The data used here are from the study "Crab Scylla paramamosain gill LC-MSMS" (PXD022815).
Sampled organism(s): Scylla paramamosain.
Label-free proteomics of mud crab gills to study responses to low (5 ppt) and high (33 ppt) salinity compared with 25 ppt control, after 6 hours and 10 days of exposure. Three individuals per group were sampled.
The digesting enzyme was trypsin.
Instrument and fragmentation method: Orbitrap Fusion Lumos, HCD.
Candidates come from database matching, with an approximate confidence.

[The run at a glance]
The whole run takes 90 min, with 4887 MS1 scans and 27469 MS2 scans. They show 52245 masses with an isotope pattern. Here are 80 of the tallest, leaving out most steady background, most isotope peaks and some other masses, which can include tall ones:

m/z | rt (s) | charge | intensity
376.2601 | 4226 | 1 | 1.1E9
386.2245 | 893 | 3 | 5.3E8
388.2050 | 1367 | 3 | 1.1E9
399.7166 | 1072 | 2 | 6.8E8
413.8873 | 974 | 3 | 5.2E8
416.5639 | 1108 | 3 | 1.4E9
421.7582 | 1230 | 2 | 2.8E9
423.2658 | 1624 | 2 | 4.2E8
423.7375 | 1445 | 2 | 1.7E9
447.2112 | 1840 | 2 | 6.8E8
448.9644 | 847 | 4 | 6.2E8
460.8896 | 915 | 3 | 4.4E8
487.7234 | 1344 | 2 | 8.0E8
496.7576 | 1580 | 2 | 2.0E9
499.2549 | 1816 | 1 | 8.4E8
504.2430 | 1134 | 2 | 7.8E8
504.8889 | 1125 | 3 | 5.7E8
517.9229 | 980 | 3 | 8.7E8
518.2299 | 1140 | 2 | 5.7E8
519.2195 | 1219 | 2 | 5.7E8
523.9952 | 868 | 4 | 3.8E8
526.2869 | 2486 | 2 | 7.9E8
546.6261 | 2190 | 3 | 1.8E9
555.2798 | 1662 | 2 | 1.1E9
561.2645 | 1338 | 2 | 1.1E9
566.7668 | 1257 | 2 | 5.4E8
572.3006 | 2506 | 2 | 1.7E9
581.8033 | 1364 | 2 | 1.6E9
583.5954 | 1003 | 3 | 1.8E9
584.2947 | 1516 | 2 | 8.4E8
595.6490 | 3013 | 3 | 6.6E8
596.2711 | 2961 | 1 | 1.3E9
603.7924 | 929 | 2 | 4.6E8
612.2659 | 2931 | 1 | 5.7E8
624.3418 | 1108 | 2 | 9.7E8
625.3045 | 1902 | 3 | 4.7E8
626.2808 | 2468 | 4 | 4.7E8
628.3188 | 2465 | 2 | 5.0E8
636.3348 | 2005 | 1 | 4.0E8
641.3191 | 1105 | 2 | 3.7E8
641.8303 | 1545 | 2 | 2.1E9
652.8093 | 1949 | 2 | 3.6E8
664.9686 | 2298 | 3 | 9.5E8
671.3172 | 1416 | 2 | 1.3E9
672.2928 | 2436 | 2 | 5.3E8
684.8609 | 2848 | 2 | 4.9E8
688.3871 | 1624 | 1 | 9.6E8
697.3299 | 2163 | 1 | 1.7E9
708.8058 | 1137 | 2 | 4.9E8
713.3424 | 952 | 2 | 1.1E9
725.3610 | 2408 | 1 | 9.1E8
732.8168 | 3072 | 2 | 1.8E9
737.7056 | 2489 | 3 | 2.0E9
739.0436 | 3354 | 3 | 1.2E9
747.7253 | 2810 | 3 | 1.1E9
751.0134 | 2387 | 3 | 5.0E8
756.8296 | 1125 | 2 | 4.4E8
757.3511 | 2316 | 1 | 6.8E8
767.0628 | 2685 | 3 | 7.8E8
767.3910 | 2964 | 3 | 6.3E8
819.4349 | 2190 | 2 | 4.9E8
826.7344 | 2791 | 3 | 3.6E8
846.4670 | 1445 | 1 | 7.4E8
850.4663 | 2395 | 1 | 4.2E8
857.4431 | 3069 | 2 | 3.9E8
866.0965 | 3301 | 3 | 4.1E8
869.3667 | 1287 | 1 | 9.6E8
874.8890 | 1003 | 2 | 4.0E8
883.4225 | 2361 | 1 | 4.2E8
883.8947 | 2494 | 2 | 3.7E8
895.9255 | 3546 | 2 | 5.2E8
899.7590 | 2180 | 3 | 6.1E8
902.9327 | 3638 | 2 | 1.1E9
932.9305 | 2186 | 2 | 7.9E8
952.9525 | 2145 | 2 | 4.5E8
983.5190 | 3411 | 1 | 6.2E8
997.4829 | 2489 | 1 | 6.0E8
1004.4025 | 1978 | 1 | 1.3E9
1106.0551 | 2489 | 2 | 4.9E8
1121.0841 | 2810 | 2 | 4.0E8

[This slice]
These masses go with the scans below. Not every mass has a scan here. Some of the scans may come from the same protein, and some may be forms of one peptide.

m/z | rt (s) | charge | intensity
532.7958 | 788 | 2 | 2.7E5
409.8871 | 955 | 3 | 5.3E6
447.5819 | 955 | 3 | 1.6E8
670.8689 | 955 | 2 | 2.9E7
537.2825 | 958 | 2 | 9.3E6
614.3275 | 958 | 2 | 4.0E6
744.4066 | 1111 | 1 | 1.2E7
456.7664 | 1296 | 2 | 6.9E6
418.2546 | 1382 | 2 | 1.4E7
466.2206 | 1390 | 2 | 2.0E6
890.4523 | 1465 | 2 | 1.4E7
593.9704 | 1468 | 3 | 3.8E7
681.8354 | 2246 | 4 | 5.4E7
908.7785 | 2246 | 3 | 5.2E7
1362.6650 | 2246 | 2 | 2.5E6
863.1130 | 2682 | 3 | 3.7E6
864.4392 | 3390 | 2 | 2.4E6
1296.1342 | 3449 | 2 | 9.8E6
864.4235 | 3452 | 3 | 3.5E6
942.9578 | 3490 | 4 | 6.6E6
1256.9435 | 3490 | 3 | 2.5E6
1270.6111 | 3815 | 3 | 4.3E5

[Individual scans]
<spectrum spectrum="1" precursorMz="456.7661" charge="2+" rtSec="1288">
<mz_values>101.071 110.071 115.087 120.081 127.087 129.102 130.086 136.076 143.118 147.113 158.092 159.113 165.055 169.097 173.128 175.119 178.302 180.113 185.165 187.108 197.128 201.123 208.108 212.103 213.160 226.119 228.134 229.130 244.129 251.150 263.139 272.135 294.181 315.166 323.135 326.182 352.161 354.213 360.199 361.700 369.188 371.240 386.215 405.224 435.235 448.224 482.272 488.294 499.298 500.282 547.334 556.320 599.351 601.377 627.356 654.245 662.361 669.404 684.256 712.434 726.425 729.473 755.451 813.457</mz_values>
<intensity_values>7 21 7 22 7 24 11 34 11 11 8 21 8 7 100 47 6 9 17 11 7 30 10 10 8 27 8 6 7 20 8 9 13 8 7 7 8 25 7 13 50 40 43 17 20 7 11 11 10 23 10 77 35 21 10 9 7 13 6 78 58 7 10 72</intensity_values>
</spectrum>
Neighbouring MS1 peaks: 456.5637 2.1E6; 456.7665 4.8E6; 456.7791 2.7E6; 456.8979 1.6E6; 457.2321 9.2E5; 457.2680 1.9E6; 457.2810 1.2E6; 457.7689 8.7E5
Interpretation: VSGLGLPNR
Match confidence: very strong
From: a variant or close relative of Hemocyanin subunit 1 (A0A0U1ZVT9)
Interpreted peaks:
- y1, 175.119
- y3, 386.215
- y4, 499.298
- y5, 556.320
- y6, 669.404
- y7, 726.425
- y8, 813.457
- b2, 187.108
- b3, 244.129
- y1-17, 158.092
- y2-17, 272.135
- y3-17, 369.188
- y4-17, 482.272
- b2-18, 169.097
- b3-18, 226.119
- a2, 159.113
- internal-GLG, 228.134
- internal-SGLG, 315.166

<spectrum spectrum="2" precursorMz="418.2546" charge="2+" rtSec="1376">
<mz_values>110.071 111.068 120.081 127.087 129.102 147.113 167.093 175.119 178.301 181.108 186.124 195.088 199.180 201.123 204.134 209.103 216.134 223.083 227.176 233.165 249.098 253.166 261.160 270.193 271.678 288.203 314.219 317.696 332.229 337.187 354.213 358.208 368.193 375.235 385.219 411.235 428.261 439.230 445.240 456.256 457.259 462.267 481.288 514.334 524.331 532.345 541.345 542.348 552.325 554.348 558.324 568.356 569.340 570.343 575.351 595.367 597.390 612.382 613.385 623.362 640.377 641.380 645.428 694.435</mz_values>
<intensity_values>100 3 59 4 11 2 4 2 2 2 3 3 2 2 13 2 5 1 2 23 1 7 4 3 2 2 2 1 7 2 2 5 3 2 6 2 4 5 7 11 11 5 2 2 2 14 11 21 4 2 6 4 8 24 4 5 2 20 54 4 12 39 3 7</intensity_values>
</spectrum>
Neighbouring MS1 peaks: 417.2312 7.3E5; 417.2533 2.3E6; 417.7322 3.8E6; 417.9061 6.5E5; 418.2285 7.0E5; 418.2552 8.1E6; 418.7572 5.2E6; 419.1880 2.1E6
Interpretation: FLLSK[Carbamyl]GK
Match confidence: moderate
From: a variant or close relative of Hemocyanin subunit 1 (A0A0U1ZVT9), if the peptide is right
Interpreted peaks:
- y1, 147.113
- y2, 204.134
- y3, 375.235
- y4, 462.267
- y5, 575.351
- b2, 261.160
- y1-18, 129.102
- y2-18, 186.124
- y3-17, 358.208
- y4-17, 445.240
- y5-17, 558.324
- a2, 233.165
- immonium F, 120.081

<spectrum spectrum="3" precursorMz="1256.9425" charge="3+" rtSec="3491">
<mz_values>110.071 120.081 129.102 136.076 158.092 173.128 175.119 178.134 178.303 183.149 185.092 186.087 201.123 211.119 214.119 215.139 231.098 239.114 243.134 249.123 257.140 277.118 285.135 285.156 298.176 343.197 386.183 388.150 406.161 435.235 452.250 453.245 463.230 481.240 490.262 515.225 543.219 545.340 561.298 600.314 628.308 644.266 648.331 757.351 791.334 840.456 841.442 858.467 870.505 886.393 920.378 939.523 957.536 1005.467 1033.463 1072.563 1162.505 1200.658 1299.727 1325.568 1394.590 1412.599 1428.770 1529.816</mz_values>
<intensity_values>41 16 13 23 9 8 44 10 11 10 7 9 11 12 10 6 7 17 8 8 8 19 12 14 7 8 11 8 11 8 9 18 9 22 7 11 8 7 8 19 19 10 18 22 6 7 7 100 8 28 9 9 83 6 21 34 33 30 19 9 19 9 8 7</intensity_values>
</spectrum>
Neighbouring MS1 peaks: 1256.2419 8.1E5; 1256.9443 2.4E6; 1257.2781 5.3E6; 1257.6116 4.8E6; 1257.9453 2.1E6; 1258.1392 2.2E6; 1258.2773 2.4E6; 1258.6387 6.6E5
Interpretation: LETHFEEFEYSLVNAVDDTTEVKDVPISATVDR
Match confidence: very strong
From: a variant or close relative of Hemocyanin subunit 1 (A0A0U1ZVT9)
Interpreted peaks:
- y1, 175.119
- y4, 490.262
- y5, 561.298
- y6, 648.331
- y8, 858.467
- y9, 957.536
- y10, 1072.563
- y11, 1200.658
- y12, 1299.727
- y13, 1428.770
- y14, 1529.816
- b2, 243.134
- b4, 481.240
- b5, 628.308
- b6, 757.351
- b7, 886.393
- b8, 1033.463
- b9, 1162.505
- b10, 1325.568
- b11, 1412.599
- y1-17, 158.092
- y8-18, 840.456
- y8-17, 841.442
- y9-18, 939.523
- b4-18, 463.230
- b11-18, 1394.590
- a2, 215.139
- a4, 453.245
- a5, 600.314
- a8, 1005.467
- internal-SL-28, 173.128
- internal-NA, 186.087
- internal-SL, 201.123
- internal-TH-28, 211.119
- internal-VN, 214.119
- internal-ET, 231.098
- internal-TH, 239.114
- internal-FE-28, 249.123
- internal-HF-28, 257.140
- internal-FE, 277.118
- internal-HF, 285.135
- internal-VNA, 285.156
- internal-PIS, 298.176
- internal-VKD, 343.197
- internal-THF, 386.183
- internal-FEE-18, 388.150
- internal-FEE, 406.161
- internal-ETHF, 515.225
- internal-HFEE, 543.219
- immonium H, 110.071
- immonium F, 120.081
- immonium Y, 136.076

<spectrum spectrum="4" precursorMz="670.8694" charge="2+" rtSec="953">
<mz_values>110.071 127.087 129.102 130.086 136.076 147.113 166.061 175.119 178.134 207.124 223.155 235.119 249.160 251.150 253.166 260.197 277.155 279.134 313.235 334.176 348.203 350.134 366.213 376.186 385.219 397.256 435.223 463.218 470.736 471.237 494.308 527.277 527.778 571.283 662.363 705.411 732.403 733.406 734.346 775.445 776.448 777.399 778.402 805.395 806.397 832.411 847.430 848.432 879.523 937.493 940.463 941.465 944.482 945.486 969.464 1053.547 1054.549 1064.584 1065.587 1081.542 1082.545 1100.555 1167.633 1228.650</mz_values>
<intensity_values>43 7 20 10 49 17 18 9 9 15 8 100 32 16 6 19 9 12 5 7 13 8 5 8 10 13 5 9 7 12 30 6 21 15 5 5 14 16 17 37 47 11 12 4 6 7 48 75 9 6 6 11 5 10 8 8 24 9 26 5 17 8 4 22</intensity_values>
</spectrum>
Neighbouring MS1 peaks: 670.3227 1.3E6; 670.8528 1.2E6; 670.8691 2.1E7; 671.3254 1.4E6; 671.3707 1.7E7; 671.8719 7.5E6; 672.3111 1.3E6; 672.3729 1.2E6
Interpretation: IYGEIRDPHLK
Match confidence: very strong
From: a variant or close relative of Hemocyanin subunit 1 (A0A0U1ZVT9)
Interpreted peaks:
- y1, 147.113
- y2, 260.197
- y3, 397.256
- y4, 494.308
- y9, 1064.584
- b2, 277.155
- b3, 334.176
- b4, 463.218
- b6, 732.403
- b7, 847.430
- b8, 944.482
- b9, 1081.542
- y1-18, 129.102
- y1-17, 130.086
- a2, 249.160
- a4, 435.223
- a9, 1053.547
- precursor-17^2, 662.363
- internal-PHL, 348.203
- internal-YGE, 350.134
- internal-IRD, 385.219
- immonium H, 110.071
- immonium Y, 136.076

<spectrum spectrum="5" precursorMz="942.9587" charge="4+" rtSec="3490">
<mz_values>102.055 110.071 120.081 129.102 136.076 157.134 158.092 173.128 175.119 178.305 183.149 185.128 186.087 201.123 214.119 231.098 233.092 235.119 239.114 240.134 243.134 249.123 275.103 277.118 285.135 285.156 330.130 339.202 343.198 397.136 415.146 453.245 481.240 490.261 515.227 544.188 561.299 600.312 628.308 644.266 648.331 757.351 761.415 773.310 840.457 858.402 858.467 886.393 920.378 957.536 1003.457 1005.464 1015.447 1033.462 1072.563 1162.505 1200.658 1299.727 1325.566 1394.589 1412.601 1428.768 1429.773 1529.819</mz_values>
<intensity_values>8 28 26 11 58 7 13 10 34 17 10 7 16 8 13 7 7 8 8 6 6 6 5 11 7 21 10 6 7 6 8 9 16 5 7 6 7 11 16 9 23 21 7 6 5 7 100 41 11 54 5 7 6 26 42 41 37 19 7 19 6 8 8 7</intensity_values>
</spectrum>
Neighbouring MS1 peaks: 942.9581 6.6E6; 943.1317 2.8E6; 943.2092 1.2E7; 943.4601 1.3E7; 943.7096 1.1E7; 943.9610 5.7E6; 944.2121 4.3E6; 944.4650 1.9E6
The same neutral mass as scan 3, at another charge and at about the same time. Shared peaks include scan 3's y6, y8, y9, y10, y11, y12, y13 and y14.
Interpretation: LETHFEEFEYSLVNAVDDTTEVKDVPISATVDR
Match confidence: very strong
From: a variant or close relative of Hemocyanin subunit 1 (A0A0U1ZVT9)
Interpreted peaks:
- y1, 175.119
- y4, 490.261
- y5, 561.299
- y6, 648.331
- y7, 761.415
- y8, 858.467
- y9, 957.536
- y10, 1072.563
- y11, 1200.658
- y12, 1299.727
- y13, 1428.768
- y14, 1529.819
- b2, 243.134
- b4, 481.240
- b5, 628.308
- b6, 757.351
- b7, 886.393
- b8, 1033.462
- b9, 1162.505
- b10, 1325.566
- b11, 1412.601
- y1-17, 158.092
- y8-18, 840.457
- b8-18, 1015.447
- b11-18, 1394.589
- a4, 453.245
- a5, 600.312
- a7, 858.402
- a8, 1005.464
- internal-SL-28, 173.128
- internal-NA, 186.087
- internal-SL, 201.123
- internal-VN, 214.119
- internal-ET, 231.098
- internal-TH, 239.114
- internal-FE-28, 249.123
- internal-FE, 277.118
- internal-HF, 285.135
- internal-VNA, 285.156
- internal-VDD, 330.130
- internal-VKD, 343.198
- internal-ETHF, 515.227
- immonium E, 102.055
- immonium H, 110.071
- immonium F, 120.081
- immonium Y, 136.076
- y13 iso1, 1429.773

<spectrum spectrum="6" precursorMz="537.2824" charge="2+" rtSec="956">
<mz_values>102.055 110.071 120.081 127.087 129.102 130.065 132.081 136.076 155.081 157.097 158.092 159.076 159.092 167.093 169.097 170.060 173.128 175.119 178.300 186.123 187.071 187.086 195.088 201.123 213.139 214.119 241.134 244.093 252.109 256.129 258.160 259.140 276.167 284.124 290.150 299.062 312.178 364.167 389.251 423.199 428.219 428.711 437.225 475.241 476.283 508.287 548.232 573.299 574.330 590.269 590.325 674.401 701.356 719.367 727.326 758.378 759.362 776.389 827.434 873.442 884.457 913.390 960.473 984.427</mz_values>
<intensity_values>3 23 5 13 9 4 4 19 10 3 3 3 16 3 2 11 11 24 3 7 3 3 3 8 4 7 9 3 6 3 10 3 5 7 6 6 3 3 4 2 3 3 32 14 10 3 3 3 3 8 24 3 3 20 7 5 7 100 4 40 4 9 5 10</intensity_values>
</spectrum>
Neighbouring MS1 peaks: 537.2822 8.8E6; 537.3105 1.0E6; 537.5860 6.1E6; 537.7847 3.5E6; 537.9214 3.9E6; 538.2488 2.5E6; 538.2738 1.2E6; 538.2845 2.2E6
Interpretation: LSPGENSLTR
Match confidence: very strong
From: a variant or close relative of Hemocyanin subunit 1 (A0A0U1ZVT9)
Interpreted peaks:
- y1, 175.119
- y2, 276.167
- y3, 389.251
- y4, 476.283
- y5, 590.325
- y6, 719.367
- y7, 776.389
- y8, 873.442
- y8^2, 437.225
- y9, 960.473
- b2, 201.123
- y1-17, 158.092
- y2-17, 259.140
- y5-17, 573.299
- y6-18, 701.356
- y7-18, 758.378
- y7-17, 759.362
- y8-18^2, 428.219
- y8-17^2, 428.711
- a2, 173.128
- internal-PG-28, 127.087
- internal-PG, 155.081
- internal-GE-28, 159.076
- internal-GE, 187.071
- internal-EN, 244.093
- internal-PGE, 284.124
- immonium E, 102.055

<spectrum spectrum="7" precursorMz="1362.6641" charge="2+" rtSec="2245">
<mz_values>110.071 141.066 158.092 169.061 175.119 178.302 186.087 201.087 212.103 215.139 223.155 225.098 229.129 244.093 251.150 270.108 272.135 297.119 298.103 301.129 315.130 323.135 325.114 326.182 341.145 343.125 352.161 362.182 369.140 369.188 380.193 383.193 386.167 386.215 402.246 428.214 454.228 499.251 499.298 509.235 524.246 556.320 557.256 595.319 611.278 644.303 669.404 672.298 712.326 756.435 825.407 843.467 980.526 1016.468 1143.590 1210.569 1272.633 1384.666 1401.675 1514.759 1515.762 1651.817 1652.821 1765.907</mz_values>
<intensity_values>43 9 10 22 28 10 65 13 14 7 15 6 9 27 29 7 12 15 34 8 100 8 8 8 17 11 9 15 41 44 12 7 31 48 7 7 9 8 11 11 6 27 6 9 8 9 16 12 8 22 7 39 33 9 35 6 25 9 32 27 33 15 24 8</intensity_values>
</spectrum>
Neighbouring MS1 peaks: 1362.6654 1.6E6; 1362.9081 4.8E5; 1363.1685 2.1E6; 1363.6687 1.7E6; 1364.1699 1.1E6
Interpretation: ANEALTSGSELHLEEYHSSLGLPNR
Match confidence: very strong
From: a variant or close relative of Hemocyanin subunit 1 (A0A0U1ZVT9)
Interpreted peaks:
- y1, 175.119
- y3, 386.215
- y4, 499.298
- y5, 556.320
- y6, 669.404
- y7, 756.435
- y8, 843.467
- y9, 980.526
- y10, 1143.590
- y11, 1272.633
- y12, 1401.675
- y13, 1514.759
- y14, 1651.817
- b2, 186.087
- b3, 315.130
- b4, 386.167
- b5, 499.251
- b12, 1210.569
- y2-17, 272.135
- y3-17, 369.188
- b2-17, 169.061
- b3-18, 297.119
- b3-17, 298.103
- b4-17, 369.140
- a2, 158.092
- internal-EA, 201.087
- internal-PN, 212.103
- internal-LT, 215.139
- internal-LH-28, 223.155
- internal-HS, 225.098
- internal-NE, 244.093
- internal-LH, 251.150
- internal-YH, 301.129
- internal-ELH-18, 362.182
- internal-ELH, 380.193
- internal-NEAL, 428.214
- internal-HLEE, 509.235
- immonium H, 110.071
- y13 iso1, 1515.762
- y14 iso1, 1652.821

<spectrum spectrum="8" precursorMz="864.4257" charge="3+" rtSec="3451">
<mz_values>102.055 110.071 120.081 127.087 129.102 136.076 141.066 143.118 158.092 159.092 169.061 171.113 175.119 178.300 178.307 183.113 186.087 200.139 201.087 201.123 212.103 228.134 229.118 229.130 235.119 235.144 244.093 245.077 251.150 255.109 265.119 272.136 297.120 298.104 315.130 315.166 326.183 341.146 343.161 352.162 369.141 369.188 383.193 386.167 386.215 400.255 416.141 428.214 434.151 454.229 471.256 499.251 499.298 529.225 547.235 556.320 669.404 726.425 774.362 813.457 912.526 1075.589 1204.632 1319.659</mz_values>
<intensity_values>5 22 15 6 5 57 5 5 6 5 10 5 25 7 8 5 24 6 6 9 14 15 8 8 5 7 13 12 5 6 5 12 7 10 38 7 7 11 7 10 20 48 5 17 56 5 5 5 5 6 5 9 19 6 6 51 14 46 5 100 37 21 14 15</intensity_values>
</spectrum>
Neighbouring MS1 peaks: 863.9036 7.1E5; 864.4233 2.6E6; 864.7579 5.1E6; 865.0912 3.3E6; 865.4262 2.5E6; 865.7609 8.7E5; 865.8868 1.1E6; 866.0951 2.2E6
Relative to scan 1, the neutral mass is about 1678.74 Da heavier. Shared peaks include that scan's y1, y3, y4, y5, y6, y7 and y8.
Interpretation: ANEALSSGSDLNLDEYVSGLGLPNR
Match confidence: very strong
From: a variant or close relative of Hemocyanin subunit 1 (A0A0U1ZVT9)
Interpreted peaks:
- y1, 175.119
- y3, 386.215
- y4, 499.298
- y5, 556.320
- y6, 669.404
- y7, 726.425
- y8, 813.457
- y9, 912.526
- y10, 1075.589
- y11, 1204.632
- y12, 1319.659
- b2, 186.087
- b3, 315.130
- b4, 386.167
- b5, 499.251
- y2-17, 272.136
- y3-17, 369.188
- b2-17, 169.061
- b3-18, 297.120
- b3-17, 298.104
- b4-17, 369.141
- a2, 158.092
- a5, 471.256
- internal-GL-28, 143.118
- internal-GL, 171.113
- internal-LS-18, 183.113
- internal-LN-28, 200.139
- internal-EA, 201.087
- internal-LS, 201.123
- internal-PN, 212.103
- internal-LN, 228.134
- internal-DL, 229.118
- internal-NE, 244.093
- internal-DE, 245.077
- internal-SGLG, 315.166
- internal-DLN, 343.161
- internal-NEAL, 428.214
- immonium E, 102.055
- immonium Y, 136.076

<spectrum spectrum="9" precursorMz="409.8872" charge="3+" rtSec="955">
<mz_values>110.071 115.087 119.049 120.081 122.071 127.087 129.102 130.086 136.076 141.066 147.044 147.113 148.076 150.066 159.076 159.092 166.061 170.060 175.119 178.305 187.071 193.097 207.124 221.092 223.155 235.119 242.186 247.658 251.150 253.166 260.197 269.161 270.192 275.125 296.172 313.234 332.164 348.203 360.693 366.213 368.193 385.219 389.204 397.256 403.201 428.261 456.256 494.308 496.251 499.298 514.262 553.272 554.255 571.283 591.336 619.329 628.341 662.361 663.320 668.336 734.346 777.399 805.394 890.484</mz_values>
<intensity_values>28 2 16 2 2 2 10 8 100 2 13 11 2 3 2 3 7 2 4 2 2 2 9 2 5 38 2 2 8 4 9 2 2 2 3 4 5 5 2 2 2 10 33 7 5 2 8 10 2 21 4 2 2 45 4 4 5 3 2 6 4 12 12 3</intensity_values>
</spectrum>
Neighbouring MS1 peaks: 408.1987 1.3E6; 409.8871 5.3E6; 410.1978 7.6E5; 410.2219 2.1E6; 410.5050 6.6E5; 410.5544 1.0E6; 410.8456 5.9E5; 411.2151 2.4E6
Against scan 4, this peptide measures about 113.08 Da lighter. The two peak together, so the shorter may have broken off the longer in the ion source. The peaks in common include scan 4's y1, y2, y3 and y4. Shifted by that mass: scan 4's b3 to 221.092 (b2 here), b7 to 734.346 (b6 here).
Interpretation: YGEIRDPHLK
Match confidence: strong
From: a variant or close relative of Hemocyanin subunit 1 (A0A0U1ZVT9)
Interpreted peaks:
- y1, 147.113
- y2, 260.197
- y3, 397.256
- y4, 494.308
- y4^2, 247.658
- b2, 221.092
- b6, 734.346
- y1-18, 129.102
- y1-17, 130.086
- y2-18, 242.186
- a2, 193.097
- internal-PHL, 348.203
- internal-IRD, 385.219
- internal-GEIR, 456.256
- internal-EIRD, 514.262
- immonium H, 110.071
- immonium Y, 136.076

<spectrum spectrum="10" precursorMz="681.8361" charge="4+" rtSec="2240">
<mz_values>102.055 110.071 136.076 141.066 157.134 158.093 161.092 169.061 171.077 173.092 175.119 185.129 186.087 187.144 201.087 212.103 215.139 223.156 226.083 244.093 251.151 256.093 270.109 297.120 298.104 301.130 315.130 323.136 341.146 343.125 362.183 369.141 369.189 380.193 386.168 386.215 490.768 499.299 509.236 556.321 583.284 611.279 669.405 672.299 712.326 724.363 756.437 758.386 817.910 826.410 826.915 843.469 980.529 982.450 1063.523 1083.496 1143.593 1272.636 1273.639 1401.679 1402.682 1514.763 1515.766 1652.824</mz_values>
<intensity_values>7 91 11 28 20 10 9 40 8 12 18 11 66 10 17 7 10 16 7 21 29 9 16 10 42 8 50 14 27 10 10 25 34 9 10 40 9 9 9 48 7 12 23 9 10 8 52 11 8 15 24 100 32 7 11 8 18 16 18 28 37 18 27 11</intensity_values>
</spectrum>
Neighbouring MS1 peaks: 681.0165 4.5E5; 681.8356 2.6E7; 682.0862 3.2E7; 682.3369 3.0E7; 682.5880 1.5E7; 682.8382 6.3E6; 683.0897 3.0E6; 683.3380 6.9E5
Same neutral mass as scan 7, at another charge and at about the same time. Recurring here: that scan's y6, y7, y8, y9, y10, y11, y12 and y13.
Interpretation: ANEALTSGSELHLEEYHSSLGLPNR
Match confidence: very strong
From: a variant or close relative of Hemocyanin subunit 1 (A0A0U1ZVT9)
Interpreted peaks:
- y1, 175.119
- y3, 386.215
- y4, 499.299
- y5, 556.321
- y6, 669.405
- y7, 756.437
- y8, 843.469
- y9, 980.529
- y9^2, 490.768
- y10, 1143.593
- y11, 1272.636
- y12, 1401.679
- y13, 1514.763
- y14^2, 826.410
- b2, 186.087
- b3, 315.130
- b4, 386.168
- y3-17, 369.189
- b2-17, 169.061
- b3-18, 297.120
- b3-17, 298.104
- b4-17, 369.141
- a2, 158.093
- internal-AL-28, 157.134
- internal-EA-28, 173.092
- internal-AL, 185.129
- internal-LT-28, 187.144
- internal-EA, 201.087
- internal-PN, 212.103
- internal-LT, 215.139
- internal-LH-28, 223.156
- internal-NE-18, 226.083
- internal-NE, 244.093
- internal-LH, 251.151
- internal-YH, 301.130
- internal-ELH-18, 362.183
- internal-ELH, 380.193
- internal-HLEE, 509.236
- immonium E, 102.055
- immonium H, 110.071
- immonium Y, 136.076
- y14^2 iso1, 826.915
- y11 iso1, 1273.639
- y12 iso1, 1402.682
- y13 iso1, 1515.766

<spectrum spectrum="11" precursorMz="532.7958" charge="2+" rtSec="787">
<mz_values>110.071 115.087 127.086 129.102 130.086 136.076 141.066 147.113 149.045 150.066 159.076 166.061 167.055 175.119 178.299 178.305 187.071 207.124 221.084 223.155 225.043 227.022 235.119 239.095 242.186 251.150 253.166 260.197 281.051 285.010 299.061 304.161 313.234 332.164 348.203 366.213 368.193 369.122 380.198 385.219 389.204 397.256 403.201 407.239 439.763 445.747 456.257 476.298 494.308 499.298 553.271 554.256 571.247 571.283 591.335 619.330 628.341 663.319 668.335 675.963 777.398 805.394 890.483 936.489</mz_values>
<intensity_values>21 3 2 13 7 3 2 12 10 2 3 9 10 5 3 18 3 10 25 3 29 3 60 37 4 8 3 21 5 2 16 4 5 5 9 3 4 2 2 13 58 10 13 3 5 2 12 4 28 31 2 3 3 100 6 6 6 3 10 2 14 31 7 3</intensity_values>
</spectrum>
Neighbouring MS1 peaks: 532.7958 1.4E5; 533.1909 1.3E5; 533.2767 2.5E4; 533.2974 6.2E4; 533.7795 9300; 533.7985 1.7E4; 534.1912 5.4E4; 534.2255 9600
Against scan 9, the neutral mass is about 163.06 Da lighter. Recurring here: that scan's y1, y2, y3 and y4. Moved by the same mass: scan 9's b6 to 571.283 (b5 here).
Interpretation: GEIRDPHLK
Match confidence: very strong
From: a variant or close relative of Hemocyanin subunit 1 (A0A0U1ZVT9)
Interpreted peaks:
- y1, 147.113
- y2, 260.197
- y3, 397.256
- y4, 494.308
- y7^2, 439.763
- b2, 187.071
- b4, 456.257
- b5, 571.283
- b6, 668.335
- b7, 805.394
- b7^2, 403.201
- y1-18, 129.102
- y1-17, 130.086
- y2-18, 242.186
- y4-18, 476.298
- b5-18, 553.271
- b5-17, 554.256
- a2, 159.076
- a7, 777.398
- internal-PHL, 348.203
- internal-IRD, 385.219
- immonium H, 110.071

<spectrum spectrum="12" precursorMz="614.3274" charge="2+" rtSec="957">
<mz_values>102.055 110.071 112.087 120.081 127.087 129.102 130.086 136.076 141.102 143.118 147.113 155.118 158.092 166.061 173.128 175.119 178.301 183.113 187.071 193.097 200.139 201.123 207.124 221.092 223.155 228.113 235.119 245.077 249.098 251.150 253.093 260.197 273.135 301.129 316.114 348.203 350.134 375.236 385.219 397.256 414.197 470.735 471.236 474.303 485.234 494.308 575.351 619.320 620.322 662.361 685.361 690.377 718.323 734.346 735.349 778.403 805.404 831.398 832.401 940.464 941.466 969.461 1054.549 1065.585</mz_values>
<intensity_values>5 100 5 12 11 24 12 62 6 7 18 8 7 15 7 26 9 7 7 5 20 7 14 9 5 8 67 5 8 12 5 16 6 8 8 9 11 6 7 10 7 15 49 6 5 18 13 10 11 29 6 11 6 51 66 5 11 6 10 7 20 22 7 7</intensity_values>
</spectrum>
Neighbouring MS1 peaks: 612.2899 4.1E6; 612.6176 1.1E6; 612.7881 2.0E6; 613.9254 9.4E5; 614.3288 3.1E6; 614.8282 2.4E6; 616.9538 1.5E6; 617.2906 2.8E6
Same neutral mass as scan 9, at another charge and at about the same time. Shared peaks include that scan's b2, b6, y1, y2, y3 and y4.
Interpretation: YGEIRDPHLK
Match confidence: very strong
From: a variant or close relative of Hemocyanin subunit 1 (A0A0U1ZVT9)
Interpreted peaks:
- y1, 147.113
- y2, 260.197
- y3, 397.256
- y4, 494.308
- b2, 221.092
- b3, 350.134
- b5, 619.320
- b6, 734.346
- b7, 831.398
- y1-18, 129.102
- y1-17, 130.086
- a2, 193.097
- internal-PHL, 348.203
- internal-IRD, 385.219
- immonium E, 102.055
- immonium H, 110.071
- immonium R-17, 112.087
- immonium Y, 136.076

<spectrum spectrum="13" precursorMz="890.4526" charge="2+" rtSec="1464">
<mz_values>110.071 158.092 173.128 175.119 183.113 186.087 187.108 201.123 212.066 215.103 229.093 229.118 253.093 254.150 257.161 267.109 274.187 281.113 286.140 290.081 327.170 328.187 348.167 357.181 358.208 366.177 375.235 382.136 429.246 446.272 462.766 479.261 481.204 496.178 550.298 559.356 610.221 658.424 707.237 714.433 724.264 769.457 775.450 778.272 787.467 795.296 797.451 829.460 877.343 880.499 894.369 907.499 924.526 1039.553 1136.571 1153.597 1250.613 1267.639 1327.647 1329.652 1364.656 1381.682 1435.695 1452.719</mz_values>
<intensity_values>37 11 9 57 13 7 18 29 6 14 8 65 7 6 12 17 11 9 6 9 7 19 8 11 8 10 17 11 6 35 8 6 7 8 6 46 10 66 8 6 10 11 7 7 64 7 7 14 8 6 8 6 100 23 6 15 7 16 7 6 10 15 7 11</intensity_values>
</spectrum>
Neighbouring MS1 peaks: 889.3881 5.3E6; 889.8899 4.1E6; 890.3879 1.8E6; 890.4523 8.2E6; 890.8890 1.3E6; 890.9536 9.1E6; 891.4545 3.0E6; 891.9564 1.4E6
Interpretation: IDVANNNDHEVLATVR
Match confidence: very strong
From: a variant or close relative of Hemocyanin subunit 1 (A0A0U1ZVT9)
Interpreted peaks:
- y1, 175.119
- y2, 274.187
- y3, 375.235
- y4, 446.272
- y5, 559.356
- y6, 658.424
- y7, 787.467
- y8, 924.526
- y8^2, 462.766
- y9, 1039.553
- y10, 1153.597
- y11, 1267.639
- y12, 1381.682
- y13, 1452.719
- b2, 229.118
- b3, 328.187
- y1-17, 158.092
- y2-17, 257.161
- y3-17, 358.208
- y4-17, 429.246
- y7-18, 769.457
- y8-17, 907.499
- y10-17, 1136.571
- y11-17, 1250.613
- y12-17, 1364.656
- y13-17, 1435.695
- a2, 201.123
- internal-AN, 186.087
- internal-DV-28, 187.108
- internal-DV, 215.103
- internal-NN, 229.093
- internal-DH, 253.093
- internal-HE, 267.109
- internal-DVA, 286.140
- internal-HEV-18, 348.167
- internal-HEV, 366.177
- internal-DHE, 382.136
- internal-HEVL, 479.261
- internal-DHEV, 481.204
- internal-NDHE, 496.178
- immonium H, 110.071

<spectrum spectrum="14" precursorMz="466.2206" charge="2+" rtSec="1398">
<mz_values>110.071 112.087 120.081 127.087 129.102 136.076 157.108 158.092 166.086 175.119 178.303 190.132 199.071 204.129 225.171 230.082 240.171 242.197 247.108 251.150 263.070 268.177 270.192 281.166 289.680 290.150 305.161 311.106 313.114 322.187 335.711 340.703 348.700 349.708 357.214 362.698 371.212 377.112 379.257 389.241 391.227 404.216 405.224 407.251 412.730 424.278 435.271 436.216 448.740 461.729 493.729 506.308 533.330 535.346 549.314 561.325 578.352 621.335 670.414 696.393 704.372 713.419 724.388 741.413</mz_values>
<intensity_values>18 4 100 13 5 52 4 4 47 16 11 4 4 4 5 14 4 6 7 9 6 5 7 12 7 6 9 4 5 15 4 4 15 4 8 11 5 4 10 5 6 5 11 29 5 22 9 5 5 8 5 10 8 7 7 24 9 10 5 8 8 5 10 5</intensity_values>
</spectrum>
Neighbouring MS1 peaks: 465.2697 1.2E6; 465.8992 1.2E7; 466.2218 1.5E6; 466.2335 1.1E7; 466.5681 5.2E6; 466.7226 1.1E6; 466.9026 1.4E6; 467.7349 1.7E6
Interpretation: YM[Oxidation]DAIFR
Match confidence: very strong
From: a variant or close relative of Hemocyanin subunit 1 (A0A0U1ZVT9)
Interpreted peaks:
- y1, 175.119
- y2, 322.187
- y3, 435.271
- y4, 506.308
- y5, 621.335
- b2, 311.106
- y1-18, 157.108
- y1-17, 158.092
- y2-17, 305.161
- y6-64, 704.372
- b2-64, 247.108
- immonium R-17, 112.087
- immonium F, 120.081
- immonium Y, 136.076

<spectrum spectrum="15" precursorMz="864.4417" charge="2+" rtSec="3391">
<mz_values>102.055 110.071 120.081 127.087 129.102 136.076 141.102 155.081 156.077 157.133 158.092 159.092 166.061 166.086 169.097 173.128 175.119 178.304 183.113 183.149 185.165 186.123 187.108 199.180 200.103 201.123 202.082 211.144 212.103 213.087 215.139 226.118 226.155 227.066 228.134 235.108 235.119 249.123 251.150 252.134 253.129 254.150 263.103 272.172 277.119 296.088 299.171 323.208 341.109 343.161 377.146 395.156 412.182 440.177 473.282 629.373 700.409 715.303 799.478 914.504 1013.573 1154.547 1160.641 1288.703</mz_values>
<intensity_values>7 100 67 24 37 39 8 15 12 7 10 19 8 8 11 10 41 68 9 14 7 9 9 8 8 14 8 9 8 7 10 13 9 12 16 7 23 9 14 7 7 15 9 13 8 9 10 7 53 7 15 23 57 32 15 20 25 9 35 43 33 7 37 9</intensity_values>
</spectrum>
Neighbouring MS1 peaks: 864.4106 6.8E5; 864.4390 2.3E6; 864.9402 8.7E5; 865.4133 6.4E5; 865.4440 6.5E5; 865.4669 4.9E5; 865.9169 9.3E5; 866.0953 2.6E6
Interpretation: [Gln->pyro-Glu]-QDNVQFVDVAGVAQVR
Match confidence: very strong
From: a variant or close relative of Hemocyanin subunit 1 (A0A0U1ZVT9)
Interpreted peaks:
- y1, 175.119
- y4, 473.282
- y6, 629.373
- y7, 700.409
- y8, 799.478
- y9, 914.504
- y10, 1013.573
- y11, 1160.641
- y12, 1288.703
- b2, 227.066
- b3, 341.109
- b4, 440.177
- b6, 715.303
- y1-17, 158.092
- a4, 412.182
- internal-VAG, 228.134
- internal-VAQ, 299.171
- internal-DVAG, 343.161
- immonium F, 120.081

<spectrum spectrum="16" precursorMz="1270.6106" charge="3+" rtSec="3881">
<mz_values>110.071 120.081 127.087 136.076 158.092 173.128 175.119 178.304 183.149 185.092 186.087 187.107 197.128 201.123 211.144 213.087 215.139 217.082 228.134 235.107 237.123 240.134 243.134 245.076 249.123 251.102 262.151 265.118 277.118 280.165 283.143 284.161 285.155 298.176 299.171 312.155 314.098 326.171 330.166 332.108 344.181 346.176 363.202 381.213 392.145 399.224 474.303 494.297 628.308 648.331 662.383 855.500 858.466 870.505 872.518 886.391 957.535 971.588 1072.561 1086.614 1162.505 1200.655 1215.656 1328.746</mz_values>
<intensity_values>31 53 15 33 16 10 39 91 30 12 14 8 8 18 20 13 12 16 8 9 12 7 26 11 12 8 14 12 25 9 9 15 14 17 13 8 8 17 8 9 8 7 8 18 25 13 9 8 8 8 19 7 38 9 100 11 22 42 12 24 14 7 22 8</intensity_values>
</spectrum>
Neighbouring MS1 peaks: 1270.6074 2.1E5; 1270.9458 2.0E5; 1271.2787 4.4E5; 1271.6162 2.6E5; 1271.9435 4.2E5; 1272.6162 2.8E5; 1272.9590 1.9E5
Interpretation: LETYFEDFEYSLINAVDDTTDIEDVPISTIVSR
Match confidence: strong
From: a variant or close relative of Hemocyanin subunit 1 (A0A0U1ZVT9)
Interpreted peaks:
- y1, 175.119
- y2, 262.151
- y4, 474.303
- y6, 662.383
- y8, 872.518
- y9, 971.588
- y10, 1086.614
- y11, 1215.656
- y12, 1328.746
- b2, 243.134
- b3, 344.181
- y1-17, 158.092
- y8-17, 855.500
- b3-18, 326.171
- a2, 215.139
- internal-PIS-18, 280.165
- internal-NAV, 285.155
- internal-PIS, 298.176
- internal-INA, 299.171
- internal-DVP, 312.155
- internal-DDT-18, 314.098
- internal-TDI, 330.166
- internal-DDT, 332.108
- internal-FED, 392.145
- internal-PIST, 399.224
- immonium F, 120.081
- immonium Y, 136.076

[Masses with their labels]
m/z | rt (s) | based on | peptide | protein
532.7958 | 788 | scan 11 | GEIRDPHLK | a variant or close relative of Hemocyanin subunit 1 (A0A0U1ZVT9)
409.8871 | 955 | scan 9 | YGEIRDPHLK | a variant or close relative of Hemocyanin subunit 1 (A0A0U1ZVT9)
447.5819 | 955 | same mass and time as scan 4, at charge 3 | IYGEIRDPHLK | a variant or close relative of Hemocyanin subunit 1 (A0A0U1ZVT9)
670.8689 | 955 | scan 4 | IYGEIRDPHLK | a variant or close relative of Hemocyanin subunit 1 (A0A0U1ZVT9)
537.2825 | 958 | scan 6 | LSPGENSLTR | a variant or close relative of Hemocyanin subunit 1 (A0A0U1ZVT9)
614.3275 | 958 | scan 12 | YGEIRDPHLK | a variant or close relative of Hemocyanin subunit 1 (A0A0U1ZVT9)
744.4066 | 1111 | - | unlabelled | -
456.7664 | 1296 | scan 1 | VSGLGLPNR | a variant or close relative of Hemocyanin subunit 1 (A0A0U1ZVT9)
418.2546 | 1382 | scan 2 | FLLSK[Carbamyl]GK (uncertain) | a variant or close relative of Hemocyanin subunit 1 (A0A0U1ZVT9), if the peptide is right
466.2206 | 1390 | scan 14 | YM[Oxidation]DAIFR | a variant or close relative of Hemocyanin subunit 1 (A0A0U1ZVT9)
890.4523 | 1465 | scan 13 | IDVANNNDHEVLATVR | a variant or close relative of Hemocyanin subunit 1 (A0A0U1ZVT9)
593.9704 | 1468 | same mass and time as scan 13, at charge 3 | IDVANNNDHEVLATVR | a variant or close relative of Hemocyanin subunit 1 (A0A0U1ZVT9)
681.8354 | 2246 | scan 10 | ANEALTSGSELHLEEYHSSLGLPNR | a variant or close relative of Hemocyanin subunit 1 (A0A0U1ZVT9)
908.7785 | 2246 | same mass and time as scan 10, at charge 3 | ANEALTSGSELHLEEYHSSLGLPNR | a variant or close relative of Hemocyanin subunit 1 (A0A0U1ZVT9)
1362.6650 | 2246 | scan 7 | ANEALTSGSELHLEEYHSSLGLPNR | a variant or close relative of Hemocyanin subunit 1 (A0A0U1ZVT9)
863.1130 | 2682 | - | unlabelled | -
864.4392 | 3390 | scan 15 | [Gln->pyro-Glu]-QDNVQFVDVAGVAQVR | a variant or close relative of Hemocyanin subunit 1 (A0A0U1ZVT9)
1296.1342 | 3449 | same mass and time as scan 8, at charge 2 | ANEALSSGSDLNLDEYVSGLGLPNR | a variant or close relative of Hemocyanin subunit 1 (A0A0U1ZVT9)
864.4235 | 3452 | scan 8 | ANEALSSGSDLNLDEYVSGLGLPNR | a variant or close relative of Hemocyanin subunit 1 (A0A0U1ZVT9)
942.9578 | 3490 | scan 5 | LETHFEEFEYSLVNAVDDTTEVKDVPISATVDR | a variant or close relative of Hemocyanin subunit 1 (A0A0U1ZVT9)
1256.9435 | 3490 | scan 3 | LETHFEEFEYSLVNAVDDTTEVKDVPISATVDR | a variant or close relative of Hemocyanin subunit 1 (A0A0U1ZVT9)
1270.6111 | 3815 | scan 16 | LETYFEDFEYSLINAVDDTTDIEDVPISTIVSR | a variant or close relative of Hemocyanin subunit 1 (A0A0U1ZVT9)

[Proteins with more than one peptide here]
- Scans 1, 3, 4, 5, 6, 7, 8, 9, 10, 11, 12, 13, 14, 15 and 16: 12 peptides of Hemocyanin subunit 1 (A0A0U1ZVT9) or of its close relatives. Scan 2 may belong here too.